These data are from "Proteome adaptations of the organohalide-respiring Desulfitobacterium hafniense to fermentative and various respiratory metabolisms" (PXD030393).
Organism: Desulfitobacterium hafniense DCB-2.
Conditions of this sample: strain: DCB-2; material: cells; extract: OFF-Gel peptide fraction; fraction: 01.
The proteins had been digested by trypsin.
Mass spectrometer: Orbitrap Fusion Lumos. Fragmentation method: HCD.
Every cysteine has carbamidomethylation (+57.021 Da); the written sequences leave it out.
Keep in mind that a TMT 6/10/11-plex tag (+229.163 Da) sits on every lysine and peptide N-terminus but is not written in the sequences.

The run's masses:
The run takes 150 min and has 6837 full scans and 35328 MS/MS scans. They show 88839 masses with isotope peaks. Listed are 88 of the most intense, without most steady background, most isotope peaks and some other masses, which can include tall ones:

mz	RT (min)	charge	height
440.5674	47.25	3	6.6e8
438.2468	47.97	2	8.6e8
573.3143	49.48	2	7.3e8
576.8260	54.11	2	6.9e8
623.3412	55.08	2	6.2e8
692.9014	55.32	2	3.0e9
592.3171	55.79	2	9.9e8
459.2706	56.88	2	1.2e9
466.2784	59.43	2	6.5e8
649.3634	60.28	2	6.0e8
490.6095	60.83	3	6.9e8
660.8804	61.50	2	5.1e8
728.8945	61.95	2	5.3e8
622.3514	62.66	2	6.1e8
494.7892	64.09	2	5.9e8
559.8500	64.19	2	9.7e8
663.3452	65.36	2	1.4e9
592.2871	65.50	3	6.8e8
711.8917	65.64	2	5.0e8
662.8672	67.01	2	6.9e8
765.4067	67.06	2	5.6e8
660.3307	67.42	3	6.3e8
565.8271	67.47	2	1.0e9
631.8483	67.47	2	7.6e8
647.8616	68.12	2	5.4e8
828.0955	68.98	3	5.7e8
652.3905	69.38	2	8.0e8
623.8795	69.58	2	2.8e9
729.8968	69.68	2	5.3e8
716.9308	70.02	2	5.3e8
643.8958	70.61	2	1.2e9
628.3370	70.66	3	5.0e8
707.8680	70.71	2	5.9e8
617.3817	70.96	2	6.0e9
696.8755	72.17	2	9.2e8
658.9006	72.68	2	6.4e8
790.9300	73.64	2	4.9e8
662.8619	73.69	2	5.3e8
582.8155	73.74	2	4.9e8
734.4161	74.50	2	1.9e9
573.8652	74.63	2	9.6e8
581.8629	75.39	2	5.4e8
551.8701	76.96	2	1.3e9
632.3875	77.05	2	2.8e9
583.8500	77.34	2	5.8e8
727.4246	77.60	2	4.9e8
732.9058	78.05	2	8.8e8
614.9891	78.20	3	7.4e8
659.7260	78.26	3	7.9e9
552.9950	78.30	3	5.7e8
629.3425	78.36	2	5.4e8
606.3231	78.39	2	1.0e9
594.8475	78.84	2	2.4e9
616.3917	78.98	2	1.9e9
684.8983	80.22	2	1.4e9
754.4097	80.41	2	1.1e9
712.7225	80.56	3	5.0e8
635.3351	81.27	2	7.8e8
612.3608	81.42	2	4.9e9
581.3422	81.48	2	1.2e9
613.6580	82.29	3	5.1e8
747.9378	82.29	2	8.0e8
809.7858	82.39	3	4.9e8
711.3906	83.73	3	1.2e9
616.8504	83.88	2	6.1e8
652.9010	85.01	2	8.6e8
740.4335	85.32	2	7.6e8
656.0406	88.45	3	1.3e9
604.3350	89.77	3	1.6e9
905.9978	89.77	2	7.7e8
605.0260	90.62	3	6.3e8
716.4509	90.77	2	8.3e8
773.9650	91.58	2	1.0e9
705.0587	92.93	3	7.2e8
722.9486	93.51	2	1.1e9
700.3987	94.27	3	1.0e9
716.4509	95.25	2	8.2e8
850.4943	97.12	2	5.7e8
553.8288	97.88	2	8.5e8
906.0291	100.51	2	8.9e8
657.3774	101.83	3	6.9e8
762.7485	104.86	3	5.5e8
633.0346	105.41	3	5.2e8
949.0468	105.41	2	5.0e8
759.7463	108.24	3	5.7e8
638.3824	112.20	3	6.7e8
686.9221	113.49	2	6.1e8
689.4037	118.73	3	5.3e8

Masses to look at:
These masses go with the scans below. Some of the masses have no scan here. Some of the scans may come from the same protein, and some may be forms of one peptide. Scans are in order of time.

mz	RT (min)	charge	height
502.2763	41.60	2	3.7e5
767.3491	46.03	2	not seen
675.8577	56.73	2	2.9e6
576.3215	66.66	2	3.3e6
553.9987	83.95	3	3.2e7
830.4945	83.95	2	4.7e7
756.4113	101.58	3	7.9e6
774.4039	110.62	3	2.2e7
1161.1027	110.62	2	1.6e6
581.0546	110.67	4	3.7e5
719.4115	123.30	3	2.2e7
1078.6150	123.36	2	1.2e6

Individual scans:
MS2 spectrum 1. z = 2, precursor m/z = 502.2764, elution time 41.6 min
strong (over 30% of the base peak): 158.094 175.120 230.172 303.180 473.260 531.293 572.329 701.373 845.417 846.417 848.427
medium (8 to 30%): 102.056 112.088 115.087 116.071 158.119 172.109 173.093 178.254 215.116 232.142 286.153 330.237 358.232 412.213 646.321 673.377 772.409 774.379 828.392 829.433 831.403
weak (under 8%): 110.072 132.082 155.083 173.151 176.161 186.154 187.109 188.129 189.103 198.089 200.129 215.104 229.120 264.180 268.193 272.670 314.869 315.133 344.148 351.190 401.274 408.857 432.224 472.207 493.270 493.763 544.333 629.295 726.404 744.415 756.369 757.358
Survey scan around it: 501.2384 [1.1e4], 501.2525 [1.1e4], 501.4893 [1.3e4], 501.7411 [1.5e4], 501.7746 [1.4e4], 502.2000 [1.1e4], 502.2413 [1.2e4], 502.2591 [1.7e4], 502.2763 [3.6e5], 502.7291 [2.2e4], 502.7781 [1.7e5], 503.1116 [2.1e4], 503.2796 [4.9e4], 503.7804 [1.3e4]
Best candidate: QDVEAGR 0.99
Annotation: E immonium = 102.056, R-NH3 immonium = 112.088, y1-NH3 = 158.094, y1 = 175.120, internal-DV-CO = 187.109, internal-DV = 215.104, y2-NH3 = 215.116, internal-VE = 229.120, intact tag = 230.172, y2 = 232.142, y3-NH3 = 286.153, y3 = 303.180, a1 = 330.237, internal-DVE = 344.148, b1 = 358.232, y4 = 432.224, b2 = 473.260, prec-H2O(2+) = 493.270, prec-NH3(2+) = 493.763, y5 = 531.293, a3 = 544.333, b3 = 572.329, y6-NH3 = 629.295, y6 = 646.321, a4 = 673.377, b4 = 701.373, a5 = 744.415, b5 = 772.409, b6 = 829.433

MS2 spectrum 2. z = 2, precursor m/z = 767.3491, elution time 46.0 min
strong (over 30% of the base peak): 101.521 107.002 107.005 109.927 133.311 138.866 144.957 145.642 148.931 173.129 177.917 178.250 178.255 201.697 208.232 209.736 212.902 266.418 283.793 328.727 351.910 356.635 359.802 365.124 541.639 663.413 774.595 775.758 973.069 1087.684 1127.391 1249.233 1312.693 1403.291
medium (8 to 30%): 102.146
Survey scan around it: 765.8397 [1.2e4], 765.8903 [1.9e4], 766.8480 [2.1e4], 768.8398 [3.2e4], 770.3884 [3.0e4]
Best candidate: no reliable match

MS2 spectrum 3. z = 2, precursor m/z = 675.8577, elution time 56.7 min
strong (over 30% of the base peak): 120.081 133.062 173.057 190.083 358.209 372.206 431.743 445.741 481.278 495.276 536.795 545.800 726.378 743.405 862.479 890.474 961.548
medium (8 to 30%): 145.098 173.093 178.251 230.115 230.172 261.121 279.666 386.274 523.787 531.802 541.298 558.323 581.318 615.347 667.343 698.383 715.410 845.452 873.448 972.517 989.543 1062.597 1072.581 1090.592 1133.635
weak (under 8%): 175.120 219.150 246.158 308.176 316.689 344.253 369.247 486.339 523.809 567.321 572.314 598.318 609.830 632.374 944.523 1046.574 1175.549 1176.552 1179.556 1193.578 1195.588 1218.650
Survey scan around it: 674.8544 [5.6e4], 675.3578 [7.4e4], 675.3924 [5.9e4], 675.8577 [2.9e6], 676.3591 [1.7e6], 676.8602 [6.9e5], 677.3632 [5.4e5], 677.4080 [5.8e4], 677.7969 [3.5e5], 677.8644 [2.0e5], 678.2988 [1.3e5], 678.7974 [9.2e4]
Best candidate: RGDGQFVTAGN 0.99
Annotation: F immonium = 120.081, y1 = 133.062, internal-TA-CO = 145.098, y2-NH3 = 173.057, internal-TA = 173.093, y2 = 190.083, internal-TAG = 230.115, intact tag = 230.172, y3 = 261.121, b5(2+) = 372.206, b1 = 386.274, b6(2+) = 445.741, b7(2+) = 495.276, b8-H2O(2+) = 536.795, b3-NH3 = 541.298, b8(2+) = 545.800, b3 = 558.323, b9-H2O(2+) = 572.314, b9(2+) = 581.318, b4-NH3 = 598.318, b10(2+) = 609.830, b4 = 615.347, prec-NH3(2+) = 667.343, a5 = 715.410, b5-NH3 = 726.378, b5 = 743.405, a6 = 862.479, b6-NH3 = 873.448, b6 = 890.474, a7 = 961.548, b7-NH3 = 972.517, b7 = 989.543, a8 = 1062.597, b8-H2O = 1072.581, b8 = 1090.592, b10 = 1218.650

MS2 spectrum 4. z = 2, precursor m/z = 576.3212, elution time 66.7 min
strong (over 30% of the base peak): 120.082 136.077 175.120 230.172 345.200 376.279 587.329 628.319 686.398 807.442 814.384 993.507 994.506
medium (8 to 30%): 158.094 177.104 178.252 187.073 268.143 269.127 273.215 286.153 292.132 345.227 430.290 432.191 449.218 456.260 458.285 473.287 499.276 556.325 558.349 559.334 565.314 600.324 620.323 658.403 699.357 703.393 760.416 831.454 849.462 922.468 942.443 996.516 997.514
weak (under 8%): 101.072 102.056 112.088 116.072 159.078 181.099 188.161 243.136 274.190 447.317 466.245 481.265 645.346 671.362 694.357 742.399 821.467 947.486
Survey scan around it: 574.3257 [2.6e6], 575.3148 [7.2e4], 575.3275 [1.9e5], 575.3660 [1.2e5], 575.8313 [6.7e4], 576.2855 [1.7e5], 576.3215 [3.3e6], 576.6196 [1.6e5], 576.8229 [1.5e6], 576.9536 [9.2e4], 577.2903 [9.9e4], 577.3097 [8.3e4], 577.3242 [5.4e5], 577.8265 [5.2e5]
Best candidate: DIEVYQR 0.99
Annotation: Q immonium = 101.072, E immonium = 102.056, R-NH3 immonium = 112.088, Y immonium = 136.077, y1-NH3 = 158.094, y1 = 175.120, intact tag = 230.172, internal-IE = 243.136, y2-NH3 = 286.153, internal-YQ = 292.132, b1 = 345.200, a2 = 430.290, y3-NH3 = 449.218, b2 = 458.285, y3 = 466.245, a3 = 559.334, y4 = 565.314, b3 = 587.329, a4 = 658.403, b4 = 686.398, y5 = 694.357, y6 = 807.442, a5 = 821.467, b5-H2O = 831.454, b5 = 849.462

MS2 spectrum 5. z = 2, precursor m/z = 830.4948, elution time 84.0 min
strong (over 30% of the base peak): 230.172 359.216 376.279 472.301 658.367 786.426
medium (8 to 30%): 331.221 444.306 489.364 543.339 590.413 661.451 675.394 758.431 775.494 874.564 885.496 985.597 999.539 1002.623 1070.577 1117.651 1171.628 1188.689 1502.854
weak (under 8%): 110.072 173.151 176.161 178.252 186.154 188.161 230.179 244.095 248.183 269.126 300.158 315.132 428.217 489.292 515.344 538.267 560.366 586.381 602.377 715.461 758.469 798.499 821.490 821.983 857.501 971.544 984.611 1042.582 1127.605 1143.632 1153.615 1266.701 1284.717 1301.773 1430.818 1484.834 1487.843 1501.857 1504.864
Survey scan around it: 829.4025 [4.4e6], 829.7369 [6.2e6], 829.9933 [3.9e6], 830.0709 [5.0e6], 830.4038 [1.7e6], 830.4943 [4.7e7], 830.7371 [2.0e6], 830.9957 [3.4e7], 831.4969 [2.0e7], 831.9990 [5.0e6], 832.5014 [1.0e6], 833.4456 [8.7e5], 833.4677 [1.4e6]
Best candidate: ELADQVNATLK 0.99
Annotation: intact tag = 230.172, internal-DQ = 244.095, internal-LAD = 300.158, internal-ADQ = 315.132, a1 = 331.221, b1 = 359.216, y1 = 376.279, internal-LADQ = 428.217, a2 = 444.306, b2 = 472.301, y2 = 489.364, a3 = 515.344, b3 = 543.339, y3 = 590.413, b4 = 658.367, y4 = 661.451, a5 = 758.431, y5-NH3 = 758.469, y5 = 775.494, b5 = 786.426, prec-H2O(2+) = 821.490, prec-NH3(2+) = 821.983, a6 = 857.501, y6 = 874.564, b6 = 885.496, a7 = 971.544, y7-H2O = 984.611, y7-NH3 = 985.597, b7 = 999.539, y7 = 1002.623, a8 = 1042.582, b8 = 1070.577, y8 = 1117.651, a9 = 1143.632, b9-H2O = 1153.615, b9 = 1171.628, y9 = 1188.689, b10-H2O = 1266.701, b10 = 1284.717, y10 = 1301.773
Looks chimeric with: GTTILM[Oxidation]ISHDM[Oxidation]DSVADYAER, charge 3, m/z 829.40; its peaks: b3 = 489.292, y4 = 538.267, b4 = 602.377, b5 = 715.461

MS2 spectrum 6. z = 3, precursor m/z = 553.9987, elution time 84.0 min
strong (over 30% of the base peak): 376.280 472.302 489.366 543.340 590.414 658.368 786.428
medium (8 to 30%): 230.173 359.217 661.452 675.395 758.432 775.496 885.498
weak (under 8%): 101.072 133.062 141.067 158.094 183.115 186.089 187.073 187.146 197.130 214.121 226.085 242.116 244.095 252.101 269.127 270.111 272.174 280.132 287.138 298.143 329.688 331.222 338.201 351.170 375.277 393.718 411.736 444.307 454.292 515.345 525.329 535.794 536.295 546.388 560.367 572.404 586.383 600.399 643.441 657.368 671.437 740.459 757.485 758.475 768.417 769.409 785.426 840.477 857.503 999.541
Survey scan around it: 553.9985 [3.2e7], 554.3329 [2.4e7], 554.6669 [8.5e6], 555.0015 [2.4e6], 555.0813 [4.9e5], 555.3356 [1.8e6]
Same neutral mass as scan 5, at another charge and at about the same time. Shared peaks include scan 5's b5, b6, b7, y1, y2, y3, y4 and y5.
Best candidate: ELADQVNATLK 0.99
Annotation: Q immonium = 101.072, internal-NA-CO = 158.094, internal-NA = 186.089, internal-AD = 187.073, internal-VN = 214.121, intact tag = 230.173, internal-DQ = 244.095, internal-NAT-H2O = 269.127, internal-NAT = 287.138, a1 = 331.222, b1 = 359.217, y1 = 376.280, a2 = 444.307, b2-H2O = 454.292, b2 = 472.302, y2 = 489.366, a3 = 515.345, b3-H2O = 525.329, b3 = 543.340, y3-H2O = 572.404, y3 = 590.414, y4-H2O = 643.441, b4 = 658.368, y4 = 661.452, y5-H2O = 757.485, a5 = 758.432, y5-NH3 = 758.475, b5-H2O = 768.417, b5-NH3 = 769.409, y5 = 775.496, b5 = 786.428, a6 = 857.503, b6 = 885.498, b7 = 999.541

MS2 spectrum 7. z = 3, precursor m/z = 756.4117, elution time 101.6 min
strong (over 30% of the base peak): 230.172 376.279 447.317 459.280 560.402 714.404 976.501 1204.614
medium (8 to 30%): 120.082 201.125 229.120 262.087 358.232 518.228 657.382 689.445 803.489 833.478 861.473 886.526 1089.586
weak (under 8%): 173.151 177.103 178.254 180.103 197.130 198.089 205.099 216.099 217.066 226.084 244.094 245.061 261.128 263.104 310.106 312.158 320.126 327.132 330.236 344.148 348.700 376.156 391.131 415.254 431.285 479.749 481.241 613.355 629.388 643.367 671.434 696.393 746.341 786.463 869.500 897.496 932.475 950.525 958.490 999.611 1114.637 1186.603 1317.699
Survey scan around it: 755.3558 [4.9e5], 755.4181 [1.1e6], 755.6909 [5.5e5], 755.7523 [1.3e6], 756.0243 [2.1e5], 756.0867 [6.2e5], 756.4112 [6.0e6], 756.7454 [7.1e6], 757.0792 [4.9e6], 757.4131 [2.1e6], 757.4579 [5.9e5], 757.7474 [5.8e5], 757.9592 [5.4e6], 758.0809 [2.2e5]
Best candidate: QTPTGFDIDLM[Oxidation]NEIAK 0.99
Annotation: F immonium = 120.082, internal-GF-CO = 177.103, internal-DI-CO = 201.125, internal-GF = 205.099, internal-NE-CO = 216.099, internal-NE-H2O = 226.084, internal-DI = 229.120, intact tag = 230.172, internal-NE = 244.094, internal-LM[Oxidation] = 261.128, internal-M[Oxidation]N = 262.087, internal-FD = 263.104, internal-GFD = 320.126, a1 = 330.236, internal-DID = 344.148, b1 = 358.232, internal-DLM[Oxidation] = 376.156, y1 = 376.279, internal-M[Oxidation]NE = 391.131, a2 = 431.285, y2 = 447.317, b2 = 459.280, internal-PTGFD = 518.228, y3 = 560.402, a4 = 629.388, b4 = 657.382, y4-H2O = 671.434, y4 = 689.445, b5-H2O = 696.393, b5 = 714.404, y5-NH3 = 786.463, y5 = 803.489, a6 = 833.478, b6 = 861.473, y6-CH4SO = 886.526, y6 = 950.525, b7-H2O = 958.490, b7 = 976.501, y7-CH4SO = 999.611, b8 = 1089.586, y8-CH4SO = 1114.637, b9-H2O = 1186.603, b9 = 1204.614, b10 = 1317.699

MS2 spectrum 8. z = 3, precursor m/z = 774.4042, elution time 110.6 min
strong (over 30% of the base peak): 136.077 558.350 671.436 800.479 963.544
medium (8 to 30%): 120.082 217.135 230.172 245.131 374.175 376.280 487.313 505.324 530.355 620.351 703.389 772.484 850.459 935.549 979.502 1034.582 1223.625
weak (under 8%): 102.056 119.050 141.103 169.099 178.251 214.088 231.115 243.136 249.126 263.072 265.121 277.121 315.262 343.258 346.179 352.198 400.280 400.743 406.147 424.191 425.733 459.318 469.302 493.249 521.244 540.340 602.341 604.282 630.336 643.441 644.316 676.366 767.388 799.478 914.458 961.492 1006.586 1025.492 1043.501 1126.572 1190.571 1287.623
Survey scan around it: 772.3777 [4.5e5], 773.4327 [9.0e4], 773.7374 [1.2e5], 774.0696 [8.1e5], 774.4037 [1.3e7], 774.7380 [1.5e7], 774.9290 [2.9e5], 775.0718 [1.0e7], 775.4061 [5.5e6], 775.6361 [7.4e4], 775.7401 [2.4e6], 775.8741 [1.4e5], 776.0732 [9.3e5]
Best candidate: IGSAIEYAPFEFM[Oxidation]DEK 0.99
Annotation: E immonium = 102.056, F immonium = 120.082, Y immonium = 136.077, internal-AP-CO = 141.103, internal-AP = 169.099, internal-PF-CO = 217.135, intact tag = 230.172, internal-IE = 243.136, internal-PF = 245.131, internal-FE-CO = 249.126, internal-M[Oxidation]D = 263.072, internal-FE = 277.121, a1 = 315.262, b1 = 343.258, internal-PFE = 374.175, y1 = 376.280, b2 = 400.280, internal-FEF = 424.191, a3 = 459.318, b3-H2O = 469.302, b3 = 487.313, y2 = 505.324, internal-PFEF = 521.244, a4 = 530.355, b4-H2O = 540.340, b4 = 558.350, y3-H2O = 602.341, y3 = 620.351, a5 = 643.441, y8(2+) = 644.316, b5 = 671.436, y4-CH4SO = 703.389, y4 = 767.388, a6 = 772.484, b6 = 800.479, y5-CH4SO = 850.459, y5 = 914.458, a7 = 935.549, b7 = 963.544, y6-CH4SO = 979.502, a8 = 1006.586, y6-H2O = 1025.492, b8 = 1034.582, y6 = 1043.501, y7-CH4SO = 1126.572, y7 = 1190.571, y8-CH4SO = 1223.625, y8 = 1287.623

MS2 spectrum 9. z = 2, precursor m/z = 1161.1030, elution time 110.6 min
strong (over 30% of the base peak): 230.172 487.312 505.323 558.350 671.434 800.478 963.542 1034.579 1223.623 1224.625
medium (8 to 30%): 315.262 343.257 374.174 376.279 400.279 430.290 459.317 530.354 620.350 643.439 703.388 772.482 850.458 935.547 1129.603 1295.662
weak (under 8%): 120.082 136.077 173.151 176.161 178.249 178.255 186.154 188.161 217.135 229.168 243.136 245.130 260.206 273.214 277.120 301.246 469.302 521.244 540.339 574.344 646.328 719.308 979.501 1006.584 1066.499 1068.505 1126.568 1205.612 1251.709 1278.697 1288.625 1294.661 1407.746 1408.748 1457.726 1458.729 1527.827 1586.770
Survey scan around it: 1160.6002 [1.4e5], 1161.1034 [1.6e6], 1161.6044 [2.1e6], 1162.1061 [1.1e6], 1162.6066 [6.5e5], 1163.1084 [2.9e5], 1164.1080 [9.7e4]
The same neutral mass as scan 8, in a different charge state and at about the same time. Recurring here: that scan's b4, b5, b6, b7, b8, y1, y2 and y3.
Best candidate: IGSAIEYAPFEFM[Oxidation]DEK 0.99
Annotation: F immonium = 120.082, Y immonium = 136.077, internal-PF-CO = 217.135, intact tag = 230.172, internal-IE = 243.136, internal-PF = 245.130, internal-FE = 277.120, a1 = 315.262, b1 = 343.257, internal-PFE = 374.174, y1 = 376.279, b2 = 400.279, a3 = 459.317, b3-H2O = 469.302, b3 = 487.312, y2 = 505.323, internal-PFEF = 521.244, a4 = 530.354, b4-H2O = 540.339, b4 = 558.350, y3 = 620.350, a5 = 643.439, b5 = 671.434, y4-CH4SO = 703.388, a6 = 772.482, b6 = 800.478, y5-CH4SO = 850.458, a7 = 935.547, b7 = 963.542, y6-CH4SO = 979.501, a8 = 1006.584, b8 = 1034.579, y7-CH4SO = 1126.568, y8-CH4SO = 1223.623, y8-CH4SO isotope = 1224.625, b10 = 1278.697, y9-CH4SO = 1294.661, y9-CH4SO isotope = 1295.662, b11 = 1407.746, b11 isotope = 1408.748, y10-CH4SO = 1457.726, y10-CH4SO isotope = 1458.729, y11-CH4SO = 1586.770

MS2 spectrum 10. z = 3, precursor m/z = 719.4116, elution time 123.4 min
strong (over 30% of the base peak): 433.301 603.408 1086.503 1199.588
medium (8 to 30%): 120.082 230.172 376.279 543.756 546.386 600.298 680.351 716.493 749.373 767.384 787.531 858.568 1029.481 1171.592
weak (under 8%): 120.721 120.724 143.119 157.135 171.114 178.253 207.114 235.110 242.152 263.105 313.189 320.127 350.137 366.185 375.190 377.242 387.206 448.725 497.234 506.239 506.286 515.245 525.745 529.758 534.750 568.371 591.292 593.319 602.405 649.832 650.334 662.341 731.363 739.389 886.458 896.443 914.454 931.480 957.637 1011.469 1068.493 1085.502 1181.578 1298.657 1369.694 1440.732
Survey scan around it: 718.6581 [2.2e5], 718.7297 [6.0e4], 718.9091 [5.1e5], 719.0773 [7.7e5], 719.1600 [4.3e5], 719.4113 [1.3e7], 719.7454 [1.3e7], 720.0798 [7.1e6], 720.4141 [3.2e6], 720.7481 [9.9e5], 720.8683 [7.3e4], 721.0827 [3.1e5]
Best candidate: FESSSFDGLVAAIGLGK 0.99
Annotation: F immonium = 120.082, internal-GL-CO = 143.119, internal-GL = 171.114, internal-SF-CO = 207.114, intact tag = 230.172, internal-SF = 235.110, internal-VAA = 242.152, internal-FD = 263.105, internal-AAIG = 313.189, internal-FDG = 320.127, internal-SFD = 350.137, y1 = 376.279, b1 = 377.242, y2 = 433.301, b2 = 506.286, y3 = 546.386, b3 = 593.319, y4 = 603.408, b4-H2O = 662.341, b4 = 680.351, y5 = 716.493, a5 = 739.389, b5-H2O = 749.373, b5 = 767.384, y6 = 787.531, y7 = 858.568, a6 = 886.458, b6-H2O = 896.443, b6 = 914.454, y8 = 957.637, b7-H2O = 1011.469, b7 = 1029.481, b8-H2O = 1068.493, b8 = 1086.503, a9 = 1171.592, b9-H2O = 1181.578, b9 = 1199.588, b10 = 1298.657, b11 = 1369.694, b12 = 1440.732

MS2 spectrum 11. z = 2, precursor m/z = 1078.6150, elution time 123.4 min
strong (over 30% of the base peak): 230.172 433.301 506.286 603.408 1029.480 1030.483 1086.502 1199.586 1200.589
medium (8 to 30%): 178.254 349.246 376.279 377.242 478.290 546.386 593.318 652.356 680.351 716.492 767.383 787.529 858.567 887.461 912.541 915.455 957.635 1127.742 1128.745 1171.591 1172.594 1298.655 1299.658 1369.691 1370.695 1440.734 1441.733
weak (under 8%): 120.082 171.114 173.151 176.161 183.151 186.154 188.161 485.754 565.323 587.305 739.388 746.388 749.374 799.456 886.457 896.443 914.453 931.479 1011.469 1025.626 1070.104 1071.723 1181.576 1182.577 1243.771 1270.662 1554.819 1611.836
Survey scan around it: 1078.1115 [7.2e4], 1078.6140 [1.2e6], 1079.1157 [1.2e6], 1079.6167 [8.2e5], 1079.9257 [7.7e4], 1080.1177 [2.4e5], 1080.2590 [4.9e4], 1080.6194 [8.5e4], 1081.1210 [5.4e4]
Same neutral mass as scan 10, in a different charge state and at about the same time. The peaks in common include that scan's y1, y2, y3, y4, y5, y6, y7 and y8.
Best candidate: FESSSFDGLVAAIGLGK 0.99
Annotation: F immonium = 120.082, internal-GL = 171.114, intact tag = 230.172, a1 = 349.246, y1 = 376.279, b1 = 377.242, y2 = 433.301, a2 = 478.290, b2 = 506.286, y3 = 546.386, a3 = 565.323, b3 = 593.318, y4 = 603.408, a4 = 652.356, b4 = 680.351, y5 = 716.492, a5 = 739.388, b5-H2O = 749.374, b5 = 767.383, y6 = 787.529, y7 = 858.567, a6 = 886.457, b6-H2O = 896.443, b6 = 914.453, y8 = 957.635, b7-H2O = 1011.469, b7 = 1029.480, b7 isotope = 1030.483, prec-NH3(2+) = 1070.104, b8 = 1086.502, y10 = 1127.742, y10 isotope = 1128.745, a9 = 1171.591, a9 isotope = 1172.594, b9-H2O = 1181.576, b9-H2O isotope = 1182.577, b9 = 1199.586, b9 isotope = 1200.589, a10 = 1270.662, b10 = 1298.655, b10 isotope = 1299.658, b11 = 1369.691, b11 isotope = 1370.695, b12 = 1440.734

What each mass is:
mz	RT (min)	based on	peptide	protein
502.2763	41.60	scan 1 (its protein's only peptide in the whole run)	QDVEAGR	2-dehydropantoate 2-reductase (B8G1D5) (rests on one peptide)
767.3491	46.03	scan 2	unknown	-
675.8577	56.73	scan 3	RGDGQFVTAGN	rpmA
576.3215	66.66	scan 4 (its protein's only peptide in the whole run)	DIEVYQR	Pyruvate phosphate dikinase PEP/pyruvate-binding (B8FZN2) (rests on one peptide)
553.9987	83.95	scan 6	ELADQVNATLK	Extracellular solute-binding protein family 3 (B8FYZ5)
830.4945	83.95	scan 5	ELADQVNATLK	Extracellular solute-binding protein family 3 (B8FYZ5)
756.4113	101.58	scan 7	QTPTGFDIDLM[Oxidation]NEIAK	Extracellular solute-binding protein family 3 (B8FYZ5)
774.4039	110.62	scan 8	IGSAIEYAPFEFM[Oxidation]DEK	Extracellular solute-binding protein family 3 (B8FYZ5)
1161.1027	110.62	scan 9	IGSAIEYAPFEFM[Oxidation]DEK	Extracellular solute-binding protein family 3 (B8FYZ5)
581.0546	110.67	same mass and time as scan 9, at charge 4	IGSAIEYAPFEFM[Oxidation]DEK	Extracellular solute-binding protein family 3 (B8FYZ5)
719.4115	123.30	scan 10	FESSSFDGLVAAIGLGK	Extracellular solute-binding protein family 3 (B8FYZ5)
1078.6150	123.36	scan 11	FESSSFDGLVAAIGLGK	Extracellular solute-binding protein family 3 (B8FYZ5)

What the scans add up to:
- Scans 5, 6, 7, 8, 9, 10 and 11: 4 peptides of Extracellular solute-binding protein family 3 (Dhaf_4752, B8FYZ5). These scans cover residues 50-81, 89-105 and 236-246 of its 269 residues.